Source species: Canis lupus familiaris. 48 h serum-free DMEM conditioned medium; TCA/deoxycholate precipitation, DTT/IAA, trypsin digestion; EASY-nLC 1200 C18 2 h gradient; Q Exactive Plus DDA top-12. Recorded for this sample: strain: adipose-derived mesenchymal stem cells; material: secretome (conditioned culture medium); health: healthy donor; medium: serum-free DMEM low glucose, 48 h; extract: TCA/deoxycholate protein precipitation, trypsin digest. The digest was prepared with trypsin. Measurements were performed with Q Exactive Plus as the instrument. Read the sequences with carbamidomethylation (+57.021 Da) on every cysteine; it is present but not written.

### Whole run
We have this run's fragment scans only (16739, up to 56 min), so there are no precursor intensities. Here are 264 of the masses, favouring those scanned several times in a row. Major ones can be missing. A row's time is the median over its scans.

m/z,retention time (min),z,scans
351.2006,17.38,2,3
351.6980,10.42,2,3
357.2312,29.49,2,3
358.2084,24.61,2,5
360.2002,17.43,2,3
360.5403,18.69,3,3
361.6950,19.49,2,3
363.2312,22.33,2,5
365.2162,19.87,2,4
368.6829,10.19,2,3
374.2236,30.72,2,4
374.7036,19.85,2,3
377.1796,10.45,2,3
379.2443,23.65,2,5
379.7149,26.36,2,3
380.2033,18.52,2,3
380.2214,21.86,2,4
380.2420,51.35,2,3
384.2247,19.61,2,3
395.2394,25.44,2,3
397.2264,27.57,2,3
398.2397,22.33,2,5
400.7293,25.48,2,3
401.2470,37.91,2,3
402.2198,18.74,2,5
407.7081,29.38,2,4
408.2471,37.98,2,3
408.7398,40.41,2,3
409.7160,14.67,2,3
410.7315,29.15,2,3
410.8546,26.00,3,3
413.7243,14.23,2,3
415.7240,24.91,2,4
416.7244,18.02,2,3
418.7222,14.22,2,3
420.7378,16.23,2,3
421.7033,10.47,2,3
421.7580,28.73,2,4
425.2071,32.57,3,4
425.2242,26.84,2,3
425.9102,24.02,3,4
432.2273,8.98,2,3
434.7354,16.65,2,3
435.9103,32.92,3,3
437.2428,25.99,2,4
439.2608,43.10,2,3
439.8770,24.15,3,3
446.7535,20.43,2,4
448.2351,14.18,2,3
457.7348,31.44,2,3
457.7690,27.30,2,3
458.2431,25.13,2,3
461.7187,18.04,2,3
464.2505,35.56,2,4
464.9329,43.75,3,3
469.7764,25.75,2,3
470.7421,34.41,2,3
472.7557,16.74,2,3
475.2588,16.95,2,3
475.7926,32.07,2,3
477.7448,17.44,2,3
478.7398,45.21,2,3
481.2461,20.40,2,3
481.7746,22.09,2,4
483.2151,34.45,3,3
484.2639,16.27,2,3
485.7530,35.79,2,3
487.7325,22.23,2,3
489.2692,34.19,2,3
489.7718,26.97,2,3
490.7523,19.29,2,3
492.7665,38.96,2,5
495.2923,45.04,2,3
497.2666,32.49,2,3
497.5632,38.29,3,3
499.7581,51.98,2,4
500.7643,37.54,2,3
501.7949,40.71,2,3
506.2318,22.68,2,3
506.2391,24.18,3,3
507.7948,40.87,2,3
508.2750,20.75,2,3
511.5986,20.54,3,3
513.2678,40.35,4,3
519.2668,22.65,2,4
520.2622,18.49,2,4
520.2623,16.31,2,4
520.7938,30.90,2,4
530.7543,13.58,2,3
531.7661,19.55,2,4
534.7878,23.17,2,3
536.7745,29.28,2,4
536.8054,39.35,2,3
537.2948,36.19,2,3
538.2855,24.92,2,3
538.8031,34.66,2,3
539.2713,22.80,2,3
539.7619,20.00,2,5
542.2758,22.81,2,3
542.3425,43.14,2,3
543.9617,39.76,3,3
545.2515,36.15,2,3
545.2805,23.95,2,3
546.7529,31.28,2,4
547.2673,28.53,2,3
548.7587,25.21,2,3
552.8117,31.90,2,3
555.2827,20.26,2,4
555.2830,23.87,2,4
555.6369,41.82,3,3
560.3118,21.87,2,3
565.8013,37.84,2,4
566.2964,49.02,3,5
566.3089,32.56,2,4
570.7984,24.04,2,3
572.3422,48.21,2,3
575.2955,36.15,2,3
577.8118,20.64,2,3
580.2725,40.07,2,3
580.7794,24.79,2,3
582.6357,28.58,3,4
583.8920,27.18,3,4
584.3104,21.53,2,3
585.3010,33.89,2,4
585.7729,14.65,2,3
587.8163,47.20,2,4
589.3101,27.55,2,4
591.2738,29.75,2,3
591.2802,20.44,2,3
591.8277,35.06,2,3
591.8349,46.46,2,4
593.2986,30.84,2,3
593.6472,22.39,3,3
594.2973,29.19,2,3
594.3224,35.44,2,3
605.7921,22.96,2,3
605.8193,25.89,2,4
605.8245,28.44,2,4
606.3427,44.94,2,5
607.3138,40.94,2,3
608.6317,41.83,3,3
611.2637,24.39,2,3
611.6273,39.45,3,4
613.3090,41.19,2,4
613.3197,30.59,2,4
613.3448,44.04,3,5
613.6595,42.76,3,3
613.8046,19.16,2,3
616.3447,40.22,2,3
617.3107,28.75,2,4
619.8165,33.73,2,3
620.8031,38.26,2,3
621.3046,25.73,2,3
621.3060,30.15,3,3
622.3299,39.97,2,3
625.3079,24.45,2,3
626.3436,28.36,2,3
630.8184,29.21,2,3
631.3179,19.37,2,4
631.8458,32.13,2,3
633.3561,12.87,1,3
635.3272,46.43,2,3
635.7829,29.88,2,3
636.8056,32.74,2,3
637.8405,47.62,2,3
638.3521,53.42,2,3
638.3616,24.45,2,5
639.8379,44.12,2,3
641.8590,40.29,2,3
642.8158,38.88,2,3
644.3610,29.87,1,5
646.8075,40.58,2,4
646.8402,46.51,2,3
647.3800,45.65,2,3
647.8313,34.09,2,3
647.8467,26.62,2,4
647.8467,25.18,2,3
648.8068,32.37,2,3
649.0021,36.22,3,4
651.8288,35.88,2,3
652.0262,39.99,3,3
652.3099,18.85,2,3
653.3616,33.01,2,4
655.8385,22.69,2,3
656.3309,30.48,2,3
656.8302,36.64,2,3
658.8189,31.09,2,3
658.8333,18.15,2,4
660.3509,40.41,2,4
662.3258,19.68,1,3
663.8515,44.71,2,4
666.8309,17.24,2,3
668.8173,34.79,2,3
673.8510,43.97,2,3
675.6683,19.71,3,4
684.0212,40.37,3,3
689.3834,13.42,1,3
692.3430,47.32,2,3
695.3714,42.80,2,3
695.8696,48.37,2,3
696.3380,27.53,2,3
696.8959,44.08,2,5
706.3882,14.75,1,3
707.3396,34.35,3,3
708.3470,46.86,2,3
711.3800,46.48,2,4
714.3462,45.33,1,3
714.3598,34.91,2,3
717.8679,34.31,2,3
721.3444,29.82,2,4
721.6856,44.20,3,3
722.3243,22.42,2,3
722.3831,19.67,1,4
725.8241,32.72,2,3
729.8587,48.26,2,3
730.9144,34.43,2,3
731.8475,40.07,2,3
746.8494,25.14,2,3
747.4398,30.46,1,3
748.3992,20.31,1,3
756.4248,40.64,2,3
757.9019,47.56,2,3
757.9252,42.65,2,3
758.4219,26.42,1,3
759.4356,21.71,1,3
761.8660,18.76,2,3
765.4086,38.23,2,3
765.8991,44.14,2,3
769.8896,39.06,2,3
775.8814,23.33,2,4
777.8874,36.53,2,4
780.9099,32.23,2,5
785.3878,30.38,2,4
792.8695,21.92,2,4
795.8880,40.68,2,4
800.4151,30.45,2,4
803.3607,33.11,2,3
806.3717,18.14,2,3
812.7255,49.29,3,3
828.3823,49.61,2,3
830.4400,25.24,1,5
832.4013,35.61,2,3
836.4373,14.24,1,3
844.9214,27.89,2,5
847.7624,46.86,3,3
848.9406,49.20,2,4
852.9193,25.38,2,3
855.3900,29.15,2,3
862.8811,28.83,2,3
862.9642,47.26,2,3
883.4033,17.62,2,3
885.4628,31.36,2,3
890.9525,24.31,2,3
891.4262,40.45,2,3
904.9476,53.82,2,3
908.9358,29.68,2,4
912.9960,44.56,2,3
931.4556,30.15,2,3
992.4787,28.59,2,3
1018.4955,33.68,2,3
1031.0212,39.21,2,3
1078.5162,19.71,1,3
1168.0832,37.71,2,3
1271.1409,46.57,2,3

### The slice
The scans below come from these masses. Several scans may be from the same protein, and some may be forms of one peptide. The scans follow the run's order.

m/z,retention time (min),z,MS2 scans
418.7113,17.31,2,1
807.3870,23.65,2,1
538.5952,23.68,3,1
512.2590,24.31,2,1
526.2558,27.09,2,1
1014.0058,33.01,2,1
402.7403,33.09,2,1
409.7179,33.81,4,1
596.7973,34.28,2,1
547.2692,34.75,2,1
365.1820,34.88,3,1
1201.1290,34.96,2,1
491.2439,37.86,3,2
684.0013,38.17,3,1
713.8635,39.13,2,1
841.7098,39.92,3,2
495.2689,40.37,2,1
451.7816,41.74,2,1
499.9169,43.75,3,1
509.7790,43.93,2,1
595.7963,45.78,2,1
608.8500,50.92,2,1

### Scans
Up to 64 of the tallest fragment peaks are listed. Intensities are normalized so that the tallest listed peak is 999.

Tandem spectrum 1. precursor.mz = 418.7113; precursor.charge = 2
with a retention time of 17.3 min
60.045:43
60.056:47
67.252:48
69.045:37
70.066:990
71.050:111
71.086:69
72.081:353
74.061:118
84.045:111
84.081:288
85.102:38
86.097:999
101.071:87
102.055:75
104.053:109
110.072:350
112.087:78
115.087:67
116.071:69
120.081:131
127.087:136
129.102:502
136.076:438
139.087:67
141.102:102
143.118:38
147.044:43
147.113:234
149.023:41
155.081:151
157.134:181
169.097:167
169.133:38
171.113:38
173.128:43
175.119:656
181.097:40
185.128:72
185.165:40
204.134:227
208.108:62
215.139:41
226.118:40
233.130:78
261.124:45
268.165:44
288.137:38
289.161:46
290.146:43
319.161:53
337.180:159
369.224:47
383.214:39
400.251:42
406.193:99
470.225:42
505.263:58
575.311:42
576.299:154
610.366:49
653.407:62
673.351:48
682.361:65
Peak assignments: imm(S) (60.045) | imm(P) (70.066) | imm(V) (72.081) | imm(K-NH3) (84.081) | y1-H2O (129.102) | imm(Y) (136.076) | y1 (147.113) | y2 (204.134) | a2 (233.130) | b2 (261.124) | int PAV (268.165) | y3 (319.161) | y7^2+ (337.180) | y4 (406.193) | int PAVSD (470.225) | y5 (505.263) | y6 (576.299) | y7 (673.351)
Best match: YPAVSDGK
Match probability: 0.99
From: Procollagen-lysine,2-oxoglutarate 5-dioxygenase 1 (PLOD1, A0A8I3RRS2)

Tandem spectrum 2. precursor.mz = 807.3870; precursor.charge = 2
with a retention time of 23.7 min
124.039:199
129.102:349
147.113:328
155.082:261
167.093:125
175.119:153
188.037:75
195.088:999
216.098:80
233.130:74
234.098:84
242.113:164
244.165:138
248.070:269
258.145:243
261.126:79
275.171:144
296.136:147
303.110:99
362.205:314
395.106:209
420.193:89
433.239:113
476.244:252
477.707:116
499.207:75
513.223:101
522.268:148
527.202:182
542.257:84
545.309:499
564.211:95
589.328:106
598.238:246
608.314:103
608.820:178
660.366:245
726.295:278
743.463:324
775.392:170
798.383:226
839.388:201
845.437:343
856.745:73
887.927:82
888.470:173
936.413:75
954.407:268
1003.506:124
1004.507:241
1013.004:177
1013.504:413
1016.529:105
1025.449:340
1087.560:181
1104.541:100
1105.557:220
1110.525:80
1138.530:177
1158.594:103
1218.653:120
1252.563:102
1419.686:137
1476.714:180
Peak assignments: y1-H2O (129.102) | y1 (147.113) | a2 (167.093) | b2 (195.088) | int SQ (216.098) | y2-NH3 (258.145) | y2 (275.171) | b3 (296.136) | int CAA (303.110) | y3 (362.205) | b8^2+ (420.193) | y4 (476.244) | b9^2+ (477.707) | a5 (499.207) | b10^2+ (513.223) | b5 (527.202) | y5 (589.328) | b6 (598.238) | y6 (660.366) | b7 (726.295) | y7 (775.392) | precursor-H2O^2+ (798.383) | b8 (839.388) | y8 (888.470) | b9-H2O (936.413) | b9 (954.407) | y9 (1016.529) | b10 (1025.449) | y10 (1087.560) | b11 (1138.530) | y11 (1158.594) | b12 (1252.563) | y13 (1419.686) | y14 (1476.714)
Best match: HGTCAAQLDALNSQK
Match probability: 0.99
From: Ribonuclease T2 (A0A8C0PR43)

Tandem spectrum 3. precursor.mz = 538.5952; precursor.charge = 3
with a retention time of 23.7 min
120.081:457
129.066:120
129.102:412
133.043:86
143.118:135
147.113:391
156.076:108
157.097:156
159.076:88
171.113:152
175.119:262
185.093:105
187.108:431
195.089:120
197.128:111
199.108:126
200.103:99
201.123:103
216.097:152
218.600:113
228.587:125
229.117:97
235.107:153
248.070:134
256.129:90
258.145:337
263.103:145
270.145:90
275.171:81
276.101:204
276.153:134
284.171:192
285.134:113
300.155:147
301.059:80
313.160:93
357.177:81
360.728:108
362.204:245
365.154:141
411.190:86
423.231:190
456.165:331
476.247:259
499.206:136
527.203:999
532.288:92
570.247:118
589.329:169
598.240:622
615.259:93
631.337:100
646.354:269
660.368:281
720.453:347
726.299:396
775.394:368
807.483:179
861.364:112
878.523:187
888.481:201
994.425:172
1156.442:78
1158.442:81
Same neutral mass as scan 2, at another charge and at about the same time. Shared peaks include scan 2's y1, y2, y3, y4, y5, y6, y7 and y8.
Peak assignments: y1-H2O (129.102) | imm(C(cam)) (133.043) | y1 (147.113) | int GT (159.076) | b2 (195.089) | int AQ (200.103) | int LD-CO (201.123) | int SQ (216.097) | b4^2+ (228.587) | int LD (229.117) | y2-NH3 (258.145) | y2 (275.171) | int LDA (300.155) | int QLD (357.177) | y3 (362.204) | b8-H2O^2+ (411.190) | b4 (456.165) | y4 (476.247) | a5 (499.206) | b5 (527.203) | a6 (570.247) | y5 (589.329) | b6 (598.240) | y6 (660.368) | b7 (726.299) | y7 (775.394) | y8 (888.481)
Best match: HGTCAAQLDALNSQK
Match probability: 0.99
From: Ribonuclease T2 (A0A8C0PR43)

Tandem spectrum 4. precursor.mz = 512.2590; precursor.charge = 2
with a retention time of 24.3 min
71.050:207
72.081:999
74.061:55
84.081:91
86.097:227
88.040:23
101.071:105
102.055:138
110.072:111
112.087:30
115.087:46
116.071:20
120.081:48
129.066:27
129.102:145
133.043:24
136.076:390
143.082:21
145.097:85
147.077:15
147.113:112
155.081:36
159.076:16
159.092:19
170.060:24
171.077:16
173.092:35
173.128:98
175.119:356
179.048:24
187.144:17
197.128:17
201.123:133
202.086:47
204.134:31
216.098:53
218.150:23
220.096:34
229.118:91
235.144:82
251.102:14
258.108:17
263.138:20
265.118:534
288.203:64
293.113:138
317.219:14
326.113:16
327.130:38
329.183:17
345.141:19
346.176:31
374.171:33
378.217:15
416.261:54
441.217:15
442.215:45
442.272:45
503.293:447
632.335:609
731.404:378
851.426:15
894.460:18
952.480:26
Peak assignments: imm(V) (72.081) | imm(L/I) (86.097) | imm(Q) (101.071) | a1 (102.055) | imm(R-NH3) (112.087) | imm(Y) (136.076) | y1 (175.119) | int VE-CO (201.123) | int SQ (216.098) | int VE (229.118) | int YV-CO (235.144) | int YV (263.138) | a2 (265.118) | y2 (288.203) | b2 (293.113) | int ESQ-H2O (327.130) | int SQL (329.183) | int ESQ (345.141) | b3-H2O (374.171) | y3 (416.261) | y4 (503.293) | y5 (632.335) | y6 (731.404) | y7 (894.460)
Best match: EYVESQLR
Match probability: 0.99
From: Thioredoxin domain-containing protein 5 (A0A8C0RIU1)

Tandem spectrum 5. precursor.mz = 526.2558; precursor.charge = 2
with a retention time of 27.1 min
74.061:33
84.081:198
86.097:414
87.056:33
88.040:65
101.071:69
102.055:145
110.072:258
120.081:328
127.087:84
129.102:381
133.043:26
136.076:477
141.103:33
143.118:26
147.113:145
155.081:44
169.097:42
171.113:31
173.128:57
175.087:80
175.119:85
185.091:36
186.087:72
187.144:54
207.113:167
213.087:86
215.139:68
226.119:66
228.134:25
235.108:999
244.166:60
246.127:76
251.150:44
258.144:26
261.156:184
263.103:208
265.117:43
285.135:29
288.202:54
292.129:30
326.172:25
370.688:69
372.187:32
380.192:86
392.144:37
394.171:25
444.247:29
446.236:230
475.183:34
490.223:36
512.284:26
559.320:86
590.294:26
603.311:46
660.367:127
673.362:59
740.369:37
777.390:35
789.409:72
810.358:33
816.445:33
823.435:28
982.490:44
Peak assignments: imm(T) (74.061) | imm(K-NH3) (84.081) | imm(L/I) (86.097) | imm(N) (87.056) | a1 (88.040) | imm(Q) (101.071) | imm(E) (102.055) | imm(F) (120.081) | y1-H2O (129.102) | int IG-CO (143.118) | y1 (147.113) | int IG (171.113) | int GQ (186.087) | int TI-CO (187.144) | int TI (215.139) | a2 (235.108) | y2 (261.156) | b2 (263.103) | y3-NH3 (372.187) | b3 (392.144) | y4 (446.236) | b4-H2O (475.183) | y5 (559.320) | y6 (660.367) | y7 (789.409)
Best match: DFETIGQNK
Match probability: 0.99
From: Myoferlin (MYOF, A0A8C0N0J5)

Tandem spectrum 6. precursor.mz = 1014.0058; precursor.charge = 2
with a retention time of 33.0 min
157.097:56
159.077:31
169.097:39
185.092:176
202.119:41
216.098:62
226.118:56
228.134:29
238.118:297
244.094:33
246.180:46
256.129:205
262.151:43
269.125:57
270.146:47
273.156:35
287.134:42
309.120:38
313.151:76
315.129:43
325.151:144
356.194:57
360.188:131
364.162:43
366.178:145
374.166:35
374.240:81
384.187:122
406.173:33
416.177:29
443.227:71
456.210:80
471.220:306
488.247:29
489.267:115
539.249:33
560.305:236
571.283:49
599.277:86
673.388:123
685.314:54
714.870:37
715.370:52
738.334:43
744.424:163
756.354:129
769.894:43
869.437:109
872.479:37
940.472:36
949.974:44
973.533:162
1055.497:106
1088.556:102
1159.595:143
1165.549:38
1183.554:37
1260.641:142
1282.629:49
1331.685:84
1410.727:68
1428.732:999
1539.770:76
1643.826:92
Peak assignments: int PS-CO (157.097) | int SA (159.077) | int AP (169.097) | int PS (185.092) | int SQ (216.098) | b3 (226.118) | int QV (228.134) | int APS-H2O (238.118) | int DQ (244.094) | y2 (246.180) | int APS (256.129) | int ASQ-H2O (269.125) | int PAT (270.146) | int ASQ (287.134) | b4 (313.151) | int ADQ (315.129) | a5 (356.194) | b5-H2O (366.178) | int SASQ (374.166) | y3 (374.240) | b5 (384.187) | int ADTQ (416.177) | a6 (443.227) | int PATAD (456.210) | b6 (471.220) | y4 (489.267) | y5 (560.305) | a7 (571.283) | b7 (599.277) | y6 (673.388) | y14^2+ (714.870) | y14^2+ 13C (715.370) | y7 (744.424) | y15-H2O^2+ (769.894) | y8 (872.479) | y19^2+ (949.974) | y9 (973.533) | y10 (1088.556) | y11 (1159.595) | y12 (1260.641) | y13 (1331.685) | y14-H2O (1410.727) | y14 (1428.732) | y15-NH3 (1539.770) | y16 (1643.826)
Best match: GAPSASQPATADTQAIADQVK
Match probability: 0.99
From: Cystatin B (CSTB, A0A8C0PP51)

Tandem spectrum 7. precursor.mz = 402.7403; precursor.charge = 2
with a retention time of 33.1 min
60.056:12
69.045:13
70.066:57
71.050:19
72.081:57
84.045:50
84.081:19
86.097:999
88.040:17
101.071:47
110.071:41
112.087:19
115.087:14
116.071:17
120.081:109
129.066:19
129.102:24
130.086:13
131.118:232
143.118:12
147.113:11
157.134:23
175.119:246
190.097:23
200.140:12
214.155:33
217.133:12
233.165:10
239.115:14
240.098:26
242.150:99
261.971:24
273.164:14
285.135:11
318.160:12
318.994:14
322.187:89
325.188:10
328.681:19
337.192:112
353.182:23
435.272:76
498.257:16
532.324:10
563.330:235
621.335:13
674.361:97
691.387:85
Peak assignments: imm(Q-NH3) (84.045) | imm(L/I) (86.097) | a1 (101.071) | imm(R-NH3) (112.087) | imm(F) (120.081) | int AG (129.066) | y1 (175.119) | a2 (214.155) | b2 (242.150) | y2 (322.187) | b4-NH3 (353.182) | y3 (435.272) | y5 (563.330)
Best match: QLAGLFR
Match probability: 0.90
From: RCSD domain containing 1 (A0A8C0P6A4)

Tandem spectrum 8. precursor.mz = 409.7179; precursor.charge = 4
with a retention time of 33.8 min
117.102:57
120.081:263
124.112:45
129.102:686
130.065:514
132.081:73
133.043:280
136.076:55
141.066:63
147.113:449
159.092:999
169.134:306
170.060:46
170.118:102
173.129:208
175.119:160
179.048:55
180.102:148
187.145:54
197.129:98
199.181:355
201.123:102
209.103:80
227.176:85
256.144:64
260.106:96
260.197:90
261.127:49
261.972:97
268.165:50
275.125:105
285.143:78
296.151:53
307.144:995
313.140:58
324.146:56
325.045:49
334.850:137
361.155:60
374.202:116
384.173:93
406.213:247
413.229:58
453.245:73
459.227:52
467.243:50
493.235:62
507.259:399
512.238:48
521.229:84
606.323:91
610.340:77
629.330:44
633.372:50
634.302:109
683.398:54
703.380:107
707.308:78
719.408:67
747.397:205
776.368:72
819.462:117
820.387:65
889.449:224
Peak assignments: y1-H2O (129.102) | imm(C(cam)) (133.043) | y1 (147.113) | imm(W) (159.092) | int PV-CO (169.134) | int VT-CO (173.129) | int PV (197.129) | a2 (199.181) | int VT (201.123) | b2 (227.176) | int VC (260.106) | int IM(+15.99) (261.127) | int HH (275.125) | int HW-CO (296.151) | y2 (307.144) | int HW (324.146) | int TVC (361.155) | b6^2+ (374.202) | int M(+15.99)VH (384.173) | y3 (406.213) | b7^2+ (467.243) | y4 (507.259) | int M(+15.99)VHH (521.229) | y5 (606.323) | b5 (610.340) | b6-CH4SO (683.398) | y6 (703.380) | b6 (747.397)
Best match: LIM(+15.99)VHHWPVTVCK
Match probability: 0.99
From: Ribonuclease T2 (A0A8C0PR43)

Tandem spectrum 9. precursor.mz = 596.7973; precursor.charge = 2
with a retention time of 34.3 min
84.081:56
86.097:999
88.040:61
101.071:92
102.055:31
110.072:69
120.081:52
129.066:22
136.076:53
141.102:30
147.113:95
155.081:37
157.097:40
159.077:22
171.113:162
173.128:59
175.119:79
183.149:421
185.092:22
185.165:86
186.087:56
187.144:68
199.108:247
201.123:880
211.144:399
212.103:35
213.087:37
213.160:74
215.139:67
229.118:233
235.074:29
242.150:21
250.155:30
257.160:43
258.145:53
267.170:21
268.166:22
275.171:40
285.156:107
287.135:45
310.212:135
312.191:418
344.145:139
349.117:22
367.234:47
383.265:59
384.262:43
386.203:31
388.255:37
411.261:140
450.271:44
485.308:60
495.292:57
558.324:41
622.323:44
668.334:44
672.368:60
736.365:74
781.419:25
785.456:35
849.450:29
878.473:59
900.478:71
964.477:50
Peak assignments: imm(K-NH3) (84.081) | imm(L/I) (86.097) | a1 (88.040) | imm(Q) (101.071) | y1 (147.113) | a2 (201.123) | b2 (229.118) | int SM(+15.99) (235.074) | int LQ (242.150) | y2-H2O (257.160) | y2-NH3 (258.145) | y2 (275.171) | b3 (344.145) | int NSM(+15.99) (349.117) | y3 (388.255) | y5-CH4SO (558.324) | y5 (622.323) | y6-CH4SO (672.368) | y6 (736.365) | y7-CH4SO (785.456) | y7 (849.450) | y8-CH4SO (900.478) | y8 (964.477)
Best match: DLDLNSM(+15.99)LQK
Match probability: 0.99
From: Ribonuclease T2 (A0A8C0PR43)

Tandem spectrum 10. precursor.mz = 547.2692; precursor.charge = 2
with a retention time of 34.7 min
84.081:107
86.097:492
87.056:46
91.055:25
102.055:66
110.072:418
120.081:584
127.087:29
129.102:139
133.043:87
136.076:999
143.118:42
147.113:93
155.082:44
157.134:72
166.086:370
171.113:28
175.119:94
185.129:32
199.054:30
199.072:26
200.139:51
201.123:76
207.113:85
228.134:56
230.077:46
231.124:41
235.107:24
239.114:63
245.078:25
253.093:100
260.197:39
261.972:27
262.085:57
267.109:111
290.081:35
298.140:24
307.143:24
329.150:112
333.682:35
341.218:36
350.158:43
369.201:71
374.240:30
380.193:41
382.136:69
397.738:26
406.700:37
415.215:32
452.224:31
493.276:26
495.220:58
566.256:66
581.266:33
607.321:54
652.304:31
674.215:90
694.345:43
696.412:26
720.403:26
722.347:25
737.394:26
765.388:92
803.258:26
Peak assignments: imm(K-NH3) (84.081) | imm(L/I) (86.097) | imm(E) (102.055) | imm(H) (110.072) | imm(F) (120.081) | imm(Y) (136.076) | int LA-CO (157.134) | y1 (166.086) | int LA (185.129) | b2 (200.139) | int AY-CO (207.113) | int AY (235.107) | int DE (245.078) | int HD (253.093) | y2 (329.150) | int HDE (382.136) | b4 (452.224) | int HDEL (495.220) | b5 (581.266) | b6 (694.345) | a7 (737.394) | b7 (765.388)
Best match: AKHDELAYF
Match probability: 0.98
From: Cystatin B (CSTB, A0A8C0PP51)
Probable co-eluting peptide: HEIININLK (2+, m/z 547.32): y1 (147.113) | y2 (260.197) | b2 (267.109) | y3 (374.240) | b3 (380.193) | b4 (493.276) | b5 (607.321) | b6 (720.403)

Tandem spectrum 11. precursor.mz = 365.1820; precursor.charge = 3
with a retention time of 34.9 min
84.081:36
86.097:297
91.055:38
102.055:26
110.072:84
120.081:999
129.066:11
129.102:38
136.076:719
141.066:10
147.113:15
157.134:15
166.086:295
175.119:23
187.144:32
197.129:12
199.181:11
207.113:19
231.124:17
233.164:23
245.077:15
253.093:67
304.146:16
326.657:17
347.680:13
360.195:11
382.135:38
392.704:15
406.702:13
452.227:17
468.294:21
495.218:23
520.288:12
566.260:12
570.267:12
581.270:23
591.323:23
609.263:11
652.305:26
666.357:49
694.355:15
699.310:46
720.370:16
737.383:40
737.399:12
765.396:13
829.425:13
The same neutral mass as scan 10, in a different charge state and at about the same time. Shared peaks include that scan's b4, b5, b6, b7 and y1.
Peak assignments: imm(K-NH3) (84.081) | imm(L/I) (86.097) | imm(E) (102.055) | imm(H) (110.072) | imm(F) (120.081) | imm(Y) (136.076) | y1 (166.086) | int DE (245.077) | int HD (253.093) | b6^2+ (347.680) | int HDE (382.135) | b4 (452.227) | int HDEL (495.218) | b5 (581.270) | a6 (666.357) | b6 (694.355) | a7 (737.399) | b7 (765.396)
Best match: AKHDELAYF
Match probability: 0.98
From: Cystatin B (CSTB, A0A8C0PP51)

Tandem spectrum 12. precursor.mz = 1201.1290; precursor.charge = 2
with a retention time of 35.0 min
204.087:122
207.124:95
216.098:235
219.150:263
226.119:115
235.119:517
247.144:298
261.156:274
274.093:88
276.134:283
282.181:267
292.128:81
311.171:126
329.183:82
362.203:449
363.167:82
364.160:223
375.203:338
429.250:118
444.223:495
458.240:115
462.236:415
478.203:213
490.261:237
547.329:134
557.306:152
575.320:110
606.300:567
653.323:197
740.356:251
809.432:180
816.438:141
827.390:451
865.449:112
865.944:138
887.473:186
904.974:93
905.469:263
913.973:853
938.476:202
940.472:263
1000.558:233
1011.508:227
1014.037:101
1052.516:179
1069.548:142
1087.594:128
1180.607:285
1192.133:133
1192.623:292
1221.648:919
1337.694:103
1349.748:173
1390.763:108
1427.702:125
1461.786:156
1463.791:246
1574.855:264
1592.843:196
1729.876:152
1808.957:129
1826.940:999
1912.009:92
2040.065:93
Peak assignments: int PH-CO (207.124) | int QS (216.098) | a2 (219.150) | int PH (235.119) | b2 (247.144) | y2 (261.156) | int FQ (276.134) | int PLA (282.181) | int YQ (292.128) | int QSL-H2O (311.171) | int QSL (329.183) | y3 (362.203) | int FQS (363.167) | int PHE (364.160) | b3 (375.203) | b4-H2O (444.223) | b4 (462.236) | int PHEN (478.203) | y4 (490.261) | b5-H2O (557.306) | b5 (575.320) | int PHENK (606.300) | y5 (653.323) | y6 (740.356) | b7 (809.432) | y7 (827.390) | y15^2+ (865.449) | y15^2+ 13C (865.944) | y16-H2O^2+ (904.974) | y16-NH3^2+ (905.469) | y16^2+ (913.973) | b8 (938.476) | y8 (940.472) | y9 (1011.508) | y18^2+ (1014.037) | b9 (1052.516) | y19-NH3^2+ (1069.548) | b10 (1180.607) | precursor-H2O^2+ (1192.133) | precursor-NH3^2+ (1192.623) | y11 (1221.648) | y12 (1349.748) | b12 (1390.763) | b13 (1461.786) | y13 (1463.791) | b14 (1574.855) | y14 (1592.843) | y15 (1729.876) | y16-H2O (1808.957) | y16 (1826.940) | b17 (1912.009) | b18 (2040.065)
Best match: VFQSLPHENKPLALSSYQTNK
Match probability: 0.99
From: Cystatin B (CSTB, A0A8C0PP51)

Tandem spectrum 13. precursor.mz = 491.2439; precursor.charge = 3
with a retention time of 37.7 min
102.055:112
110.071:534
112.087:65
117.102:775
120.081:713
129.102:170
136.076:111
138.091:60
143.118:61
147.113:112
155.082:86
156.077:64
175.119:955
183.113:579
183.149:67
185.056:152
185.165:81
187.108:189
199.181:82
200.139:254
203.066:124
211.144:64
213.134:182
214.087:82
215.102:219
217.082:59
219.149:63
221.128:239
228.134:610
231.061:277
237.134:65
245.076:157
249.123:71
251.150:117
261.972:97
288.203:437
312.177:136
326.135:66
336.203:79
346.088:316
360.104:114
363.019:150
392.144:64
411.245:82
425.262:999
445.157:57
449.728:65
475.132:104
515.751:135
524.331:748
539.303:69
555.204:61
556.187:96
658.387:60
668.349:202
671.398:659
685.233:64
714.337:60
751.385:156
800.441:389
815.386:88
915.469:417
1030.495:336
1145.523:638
Peak assignments: imm(E) (102.055) | imm(H) (110.071) | imm(R-NH3) (112.087) | imm(F) (120.081) | y1 (175.119) | int VD-CO (187.108) | a2 (200.139) | int DD-CO (203.066) | y3^2+ (213.134) | int VD (215.102) | int DE-CO (217.082) | b2 (228.134) | int DD (231.061) | int VH (237.134) | int DE (245.076) | int HL (251.150) | y2 (288.203) | y5^2+ (336.203) | int DDD (346.088) | int DDE (360.104) | int DEF (392.144) | y3 (425.262) | int VDDD (445.157) | y7-NH3^2+ (449.728) | int DDDE (475.132) | y8^2+ (515.751) | y4 (524.331) | y5 (671.398) | y6 (800.441) | y7 (915.469) | y8 (1030.495) | y9 (1145.523)
Best match: VQVDDDEFVHLR
Match probability: 0.99
From: Cystatin B (CSTB, A0A8C0PP51)

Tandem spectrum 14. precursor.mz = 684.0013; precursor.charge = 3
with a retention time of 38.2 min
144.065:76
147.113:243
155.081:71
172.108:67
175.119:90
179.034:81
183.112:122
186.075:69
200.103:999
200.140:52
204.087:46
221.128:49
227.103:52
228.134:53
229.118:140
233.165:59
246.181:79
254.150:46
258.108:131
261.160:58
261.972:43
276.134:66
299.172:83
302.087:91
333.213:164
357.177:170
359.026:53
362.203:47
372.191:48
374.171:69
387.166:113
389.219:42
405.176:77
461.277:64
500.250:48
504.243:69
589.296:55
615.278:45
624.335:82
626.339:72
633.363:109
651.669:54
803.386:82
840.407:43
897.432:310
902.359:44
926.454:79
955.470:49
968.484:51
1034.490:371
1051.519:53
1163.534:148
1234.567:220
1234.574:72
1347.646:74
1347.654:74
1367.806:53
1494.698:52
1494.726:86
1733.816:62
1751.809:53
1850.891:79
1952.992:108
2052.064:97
Peak assignments: y1 (147.113) | a2 (172.108) | b2 (200.103) | int QV-CO (200.140) | int QV (228.134) | int VE (229.118) | int FL-CO (233.165) | y2 (246.181) | int EQ (258.108) | int FL (261.160) | int QF (276.134) | b3 (299.172) | y3 (333.213) | int QVE (357.177) | int EQF-H2O (387.166) | int QFL (389.219) | int EQF (405.176) | y4 (461.277) | int VEQF (504.243) | y5 (624.335) | y14-NH3^2+ (803.386) | y7 (840.407) | y8 (897.432) | y9 (1034.490) | y10 (1163.534) | y11 (1234.567) | y12 (1347.654) | y13 (1494.726) | y15-H2O (1733.816) | y15 (1751.809) | y16 (1850.891)
Best match: AQVEQFLAEHGSEYQSVK
Match probability: 0.99
From: Procollagen-lysine,2-oxoglutarate 5-dioxygenase 1 (PLOD1, A0A8I3RRS2)

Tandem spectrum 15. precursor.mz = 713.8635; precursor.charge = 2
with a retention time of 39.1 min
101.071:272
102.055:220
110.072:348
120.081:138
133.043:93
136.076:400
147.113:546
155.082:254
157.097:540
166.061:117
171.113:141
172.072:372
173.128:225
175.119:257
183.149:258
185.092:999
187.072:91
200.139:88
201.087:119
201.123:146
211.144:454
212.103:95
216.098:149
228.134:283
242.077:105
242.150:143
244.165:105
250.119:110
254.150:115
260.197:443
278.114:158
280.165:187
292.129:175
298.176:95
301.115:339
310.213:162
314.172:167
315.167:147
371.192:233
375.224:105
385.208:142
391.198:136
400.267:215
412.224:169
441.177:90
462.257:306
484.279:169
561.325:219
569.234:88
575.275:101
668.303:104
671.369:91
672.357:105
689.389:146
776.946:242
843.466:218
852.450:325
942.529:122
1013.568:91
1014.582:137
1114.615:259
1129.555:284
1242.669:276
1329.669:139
Peak assignments: imm(Q) (101.071) | imm(Y) (136.076) | y1 (147.113) | a2 (157.097) | b2 (185.092) | y2 (260.197) | b3-H2O (280.165) | b3 (298.176) | int SIN (315.167) | y3 (375.224) | int INY (391.198) | b4 (412.224) | int NYY (441.177) | y4 (462.257) | y5 (561.325) | int NYYQ (569.234) | y6-H2O (671.369) | y6-NH3 (672.357) | y6 (689.389) | y7 (852.450) | y9 (1129.555) | y11 (1329.669)
Best match: PSINYYQVSDIK
Match probability: 0.99
From: Ribonuclease T2 (A0A8C0PR43)

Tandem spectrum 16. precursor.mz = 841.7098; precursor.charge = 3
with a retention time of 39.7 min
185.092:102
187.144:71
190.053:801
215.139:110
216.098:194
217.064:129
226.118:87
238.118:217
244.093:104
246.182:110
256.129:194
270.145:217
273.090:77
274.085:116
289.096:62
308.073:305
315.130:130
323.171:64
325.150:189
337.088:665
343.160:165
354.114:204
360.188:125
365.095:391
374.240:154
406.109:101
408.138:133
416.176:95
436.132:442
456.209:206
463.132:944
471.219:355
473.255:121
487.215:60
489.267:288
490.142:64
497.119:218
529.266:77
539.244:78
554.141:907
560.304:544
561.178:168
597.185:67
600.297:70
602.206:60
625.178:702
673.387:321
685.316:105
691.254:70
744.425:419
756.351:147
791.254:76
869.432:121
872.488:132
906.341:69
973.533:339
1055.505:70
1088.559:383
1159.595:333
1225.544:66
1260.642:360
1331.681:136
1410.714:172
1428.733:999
Against scan 6, the neutral mass is about 496.11 Da heavier. Shared peaks include scan 6's y7, y8, y9, y10, y11, y12, y13 and y14.
Peak assignments: int PS (185.092) | b1 (190.053) | int SQ (216.098) | int QP (226.118) | int APS-H2O (238.118) | int DQ (244.093) | y2 (246.182) | int APS (256.129) | int PAT (270.145) | b2-CH4SO (273.090) | int CGA (289.096) | int M(+15.99)C (308.073) | int ADQ (315.130) | b2 (337.088) | int DQV (343.160) | int M(+15.99)CG (365.095) | y3 (374.240) | int ADTQ (416.176) | int M(+15.99)CGA (436.132) | int PATAD (456.209) | int PSASQ (471.219) | y4 (489.267) | b4-CH4SO (490.142) | b3 (497.119) | b4 (554.141) | y5 (560.304) | b5-CH4SO (561.178) | a5 (597.185) | b5 (625.178) | y6 (673.387) | y7 (744.425) | b7-H2O (791.254) | y8 (872.488) | y9 (973.533) | y10 (1088.559) | y11 (1159.595) | y12 (1260.642) | y13 (1331.681) | y14-H2O (1410.714) | y14 (1428.733)
Best match: (+42.01)-M(+15.99)M(+15.99)CGAPSASQPATADTQAIADQVK
Match probability: 0.99
From: Cystatin B (CSTB, A0A8C0PP51)

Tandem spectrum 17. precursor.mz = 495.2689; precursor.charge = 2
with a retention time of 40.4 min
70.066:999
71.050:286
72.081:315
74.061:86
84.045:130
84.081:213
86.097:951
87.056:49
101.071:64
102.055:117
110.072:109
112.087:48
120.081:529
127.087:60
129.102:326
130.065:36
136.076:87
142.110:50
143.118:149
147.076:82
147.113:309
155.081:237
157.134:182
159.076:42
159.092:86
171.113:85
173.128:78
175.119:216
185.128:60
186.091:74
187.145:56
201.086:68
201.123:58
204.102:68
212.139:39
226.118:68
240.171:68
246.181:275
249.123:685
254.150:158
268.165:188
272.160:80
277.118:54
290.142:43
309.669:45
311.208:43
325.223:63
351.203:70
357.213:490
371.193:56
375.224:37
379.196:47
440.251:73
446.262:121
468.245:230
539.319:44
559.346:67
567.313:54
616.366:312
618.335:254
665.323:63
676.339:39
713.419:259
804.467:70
Peak assignments: imm(P) (70.066) | imm(V) (72.081) | imm(E-H2O) (84.045) | imm(K-NH3) (84.081) | imm(L/I) (86.097) | a1 (102.055) | imm(F) (120.081) | int PG-CO (127.087) | y1-H2O (129.102) | int GL-CO (143.118) | y1 (147.113) | int PG (155.081) | int LA-CO (157.134) | int GL (171.113) | int LA (185.128) | int AE (201.086) | y2 (246.181) | a2 (249.123) | int PGL (268.165) | b2 (277.118) | y7^2+ (357.213) | int GLAE (371.193) | y3 (375.224) | y4 (446.262) | int PGLAE (468.245) | y5 (559.346) | int PGLAEV (567.313) | y6 (616.366) | y7 (713.419)
Best match: EFPGLAEVK
Match probability: 0.99
From: Thioredoxin domain-containing protein 5 (A0A8C0RIU1)

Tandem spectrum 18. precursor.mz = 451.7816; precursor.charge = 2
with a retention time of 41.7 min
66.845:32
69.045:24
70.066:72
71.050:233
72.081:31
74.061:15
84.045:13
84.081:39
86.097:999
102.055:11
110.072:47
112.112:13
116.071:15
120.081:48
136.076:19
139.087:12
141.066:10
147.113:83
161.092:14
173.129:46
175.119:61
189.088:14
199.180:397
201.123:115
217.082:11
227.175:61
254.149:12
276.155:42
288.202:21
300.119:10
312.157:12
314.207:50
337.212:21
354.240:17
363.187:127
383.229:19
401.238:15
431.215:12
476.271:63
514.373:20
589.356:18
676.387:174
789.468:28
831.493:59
Peak assignments: imm(E-H2O) (84.045) | imm(K-NH3) (84.081) | imm(L/I) (86.097) | imm(E) (102.055) | y1 (147.113) | int IS-CO (173.129) | int SE-CO (189.088) | a2 (199.180) | int IS (201.123) | int SE (217.082) | b2 (227.175) | y2 (276.155) | b3 (314.207) | y3 (363.187) | int SLLS (401.238) | y4 (476.271) | y5 (589.356) | y6 (676.387) | y7 (789.468)
Best match: LISLLSEK
Match probability: 0.98
From: Myoferlin (MYOF, A0A8C0N0J5)

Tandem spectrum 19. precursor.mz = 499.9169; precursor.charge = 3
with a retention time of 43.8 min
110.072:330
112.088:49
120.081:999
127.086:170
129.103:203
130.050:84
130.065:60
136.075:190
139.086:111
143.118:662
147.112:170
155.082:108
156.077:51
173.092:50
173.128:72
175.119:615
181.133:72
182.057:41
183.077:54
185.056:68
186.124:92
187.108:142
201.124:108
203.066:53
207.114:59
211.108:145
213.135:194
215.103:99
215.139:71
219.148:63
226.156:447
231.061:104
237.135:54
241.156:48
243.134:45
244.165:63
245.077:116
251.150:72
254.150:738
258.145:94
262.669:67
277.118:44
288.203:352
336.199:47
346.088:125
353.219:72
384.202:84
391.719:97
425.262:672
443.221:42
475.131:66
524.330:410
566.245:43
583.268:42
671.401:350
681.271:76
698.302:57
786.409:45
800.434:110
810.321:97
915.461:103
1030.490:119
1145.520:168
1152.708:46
Relative to scan 13, this peptide measures about 26.02 Da heavier. Recurring here: scan 13's y3^2+, y4, y5, y5^2+, y6, y7, y8 and y9. Shifted by that mass: scan 13's b2 to 254.150.
Peak assignments: imm(H) (110.072) | imm(R-NH3) (112.088) | imm(F) (120.081) | y1 (175.119) | int VD-CO (187.108) | int DD-CO (203.066) | y3^2+ (213.135) | int VD (215.103) | a2 (226.156) | int DD (231.061) | int VH (237.135) | int DE (245.077) | int HL (251.150) | b2 (254.150) | y4^2+ (262.669) | int EF (277.118) | y2 (288.203) | y5^2+ (336.199) | int DDD (346.088) | b3 (353.219) | int FVH (384.202) | y6-H2O^2+ (391.719) | y3 (425.262) | int DDDE (475.131) | y4 (524.330) | b5-NH3 (566.245) | b5 (583.268) | y5 (671.401) | b6-NH3 (681.271) | b6 (698.302) | y6 (800.434) | b7-NH3 (810.321) | y7 (915.461) | y8 (1030.490) | y9 (1145.520)
Best match: (+26.02)-VQVDDDEFVHLR
Match probability: 0.90
From: Cystatin B (CSTB, A0A8C0PP51)

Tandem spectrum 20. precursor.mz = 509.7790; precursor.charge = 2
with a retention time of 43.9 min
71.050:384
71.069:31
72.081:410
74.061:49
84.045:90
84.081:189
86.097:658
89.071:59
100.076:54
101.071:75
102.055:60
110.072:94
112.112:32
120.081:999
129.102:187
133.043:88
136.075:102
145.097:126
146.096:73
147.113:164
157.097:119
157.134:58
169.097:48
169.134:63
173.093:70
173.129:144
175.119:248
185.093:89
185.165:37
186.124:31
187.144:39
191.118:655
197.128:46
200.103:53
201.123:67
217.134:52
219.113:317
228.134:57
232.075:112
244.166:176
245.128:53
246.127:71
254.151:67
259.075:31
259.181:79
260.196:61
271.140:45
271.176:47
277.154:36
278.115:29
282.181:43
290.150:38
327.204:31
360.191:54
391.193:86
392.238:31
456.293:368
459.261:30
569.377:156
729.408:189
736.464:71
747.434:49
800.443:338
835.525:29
Peak assignments: imm(L/I) (86.097) | imm(F) (120.081) | imm(C(cam)) (133.043) | int PA (169.097) | y1 (175.119) | a2 (191.118) | b2 (219.113) | int AC (232.075) | y2-NH3 (271.176) | int LPA (282.181) | b3 (290.150) | y4 (456.293) | y5 (569.377) | y6 (729.408) | y7 (800.443)
Best match: AFACLPALR
Match probability: 0.99
From: Uncharacterized protein (A0A8I3PVD2)

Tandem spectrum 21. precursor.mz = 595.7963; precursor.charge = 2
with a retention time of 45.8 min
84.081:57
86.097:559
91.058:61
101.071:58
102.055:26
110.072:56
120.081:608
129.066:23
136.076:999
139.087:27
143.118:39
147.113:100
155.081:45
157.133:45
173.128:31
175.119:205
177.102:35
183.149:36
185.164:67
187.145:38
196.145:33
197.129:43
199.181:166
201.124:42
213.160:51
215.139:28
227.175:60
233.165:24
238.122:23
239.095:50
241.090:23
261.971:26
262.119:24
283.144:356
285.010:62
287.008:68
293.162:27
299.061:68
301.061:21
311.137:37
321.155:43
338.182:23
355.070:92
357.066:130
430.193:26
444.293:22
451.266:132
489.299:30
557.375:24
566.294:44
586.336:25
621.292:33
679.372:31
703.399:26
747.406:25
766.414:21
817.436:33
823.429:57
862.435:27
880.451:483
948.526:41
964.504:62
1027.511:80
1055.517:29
Peak assignments: imm(L/I) (86.097) | imm(F) (120.081) | imm(Y) (136.076) | int SL-CO (173.128) | y1 (175.119) | int SL (201.124) | int FGG (262.119) | a2 (283.144) | b2 (311.137) | y2-NH3 (321.155) | y2 (338.182) | y3 (451.266) | y4 (566.294) | y5 (679.372) | y6 (766.414) | y7 (823.429) | y8-H2O (862.435) | y8 (880.451) | y9 (1027.511)
Best match: YFGGSLDLYR
Match probability: 0.99
From: Ribonuclease T2 (A0A8C0PR43)
Probable co-eluting peptide: LLFNDVQTLK (2+, m/z 595.84): y1 (147.113) | b2 (227.175) | y4 (489.299) | y6 (703.399) | y7 (817.436) | y8 (964.504)

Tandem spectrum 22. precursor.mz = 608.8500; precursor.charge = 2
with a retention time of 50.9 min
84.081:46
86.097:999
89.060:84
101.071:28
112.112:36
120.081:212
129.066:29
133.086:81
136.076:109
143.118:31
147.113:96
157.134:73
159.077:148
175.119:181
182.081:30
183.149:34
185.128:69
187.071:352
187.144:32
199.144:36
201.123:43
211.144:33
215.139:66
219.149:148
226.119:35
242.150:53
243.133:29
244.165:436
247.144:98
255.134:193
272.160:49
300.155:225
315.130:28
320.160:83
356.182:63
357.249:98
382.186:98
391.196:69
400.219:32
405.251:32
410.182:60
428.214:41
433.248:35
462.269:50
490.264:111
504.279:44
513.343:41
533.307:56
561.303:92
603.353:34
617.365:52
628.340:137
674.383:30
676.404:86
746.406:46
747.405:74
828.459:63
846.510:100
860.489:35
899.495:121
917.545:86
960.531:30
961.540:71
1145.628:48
Peak assignments: imm(K-NH3) (84.081) | imm(L/I) (86.097) | int AG-CO (101.071) | int AG (129.066) | imm(Y) (136.076) | y1 (147.113) | int AL-CO (157.134) | a2 (159.077) | int IP-CO (183.149) | int AL (185.128) | b2 (187.071) | int IP (211.144) | int LAG (242.150) | y2 (244.165) | a3 (272.160) | b3 (300.155) | int YGV (320.160) | y3 (357.249) | int GIYG (391.196) | a5 (400.219) | b5 (428.214) | int IYGV (433.248) | y5 (513.343) | y6 (676.404) | y8 (846.510) | y9 (917.545)
Best match: DALAGIYGVIPK
Match probability: 0.99
From: Ribonuclease T2 (A0A8C0PR43)

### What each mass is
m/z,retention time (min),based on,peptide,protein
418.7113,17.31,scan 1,YPAVSDGK,PLOD1
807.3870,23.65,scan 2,HGTCAAQLDALNSQK,Ribonuclease T2 (A0A8C0PR43)
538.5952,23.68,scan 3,HGTCAAQLDALNSQK,Ribonuclease T2 (A0A8C0PR43)
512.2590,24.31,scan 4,EYVESQLR,Thioredoxin domain-containing protein 5 (A0A8C0RIU1)
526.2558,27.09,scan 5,DFETIGQNK,MYOF
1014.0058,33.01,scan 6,GAPSASQPATADTQAIADQVK,CSTB
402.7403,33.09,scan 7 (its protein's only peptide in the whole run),QLAGLFR,RCSD domain containing 1 (A0A8C0P6A4) (rests on one peptide)
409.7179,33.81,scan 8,LIM(+15.99)VHHWPVTVCK,Ribonuclease T2 (A0A8C0PR43)
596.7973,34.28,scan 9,DLDLNSM(+15.99)LQK,Ribonuclease T2 (A0A8C0PR43)
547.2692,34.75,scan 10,AKHDELAYF,CSTB
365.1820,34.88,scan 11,AKHDELAYF,CSTB
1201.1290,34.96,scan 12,VFQSLPHENKPLALSSYQTNK,CSTB
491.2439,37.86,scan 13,VQVDDDEFVHLR,CSTB
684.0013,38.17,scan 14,AQVEQFLAEHGSEYQSVK,PLOD1
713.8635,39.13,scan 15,PSINYYQVSDIK,Ribonuclease T2 (A0A8C0PR43)
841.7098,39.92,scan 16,(+42.01)-M(+15.99)M(+15.99)CGAPSASQPATADTQAIADQVK,CSTB
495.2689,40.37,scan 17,EFPGLAEVK,Thioredoxin domain-containing protein 5 (A0A8C0RIU1)
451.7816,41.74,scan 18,LISLLSEK,MYOF
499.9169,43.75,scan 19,(+26.02)-VQVDDDEFVHLR,CSTB
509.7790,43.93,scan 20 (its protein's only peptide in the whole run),AFACLPALR,Uncharacterized protein (A0A8I3PVD2) (rests on one peptide)
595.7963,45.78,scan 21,YFGGSLDLYR,Ribonuclease T2 (A0A8C0PR43)
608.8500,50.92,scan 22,DALAGIYGVIPK,Ribonuclease T2 (A0A8C0PR43)

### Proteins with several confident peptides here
- Scans 1 and 14: 2 peptides of Procollagen-lysine,2-oxoglutarate 5-dioxygenase 1 (PLOD1, A0A8I3RRS2). These scans cover residues 349-356 and 538-555 of its 934 residues.
- Scans 2, 3, 8, 9, 15, 21 and 22: 6 peptides of Ribonuclease T2 (A0A8C0PR43). These scans cover residues 285-297, 365-379, 381-400 and 405-428 of its 504 residues.
- Scans 4 and 17: 2 peptides of Thioredoxin domain-containing protein 5 (A0A8C0RIU1). These scans cover residues 756-763 and 834-842 of its 899 residues.
- Scans 5 and 18: 2 peptides of Myoferlin (MYOF, A0A8C0N0J5). These scans cover residues 71-79 and 103-110 of its 2067 residues.
- Scans 6, 10, 11, 12, 13, 16 and 19: 5 peptides of Cystatin B (CSTB, A0A8C0PP51). These scans cover residues 1-24 and 57-98 of its 98 residues.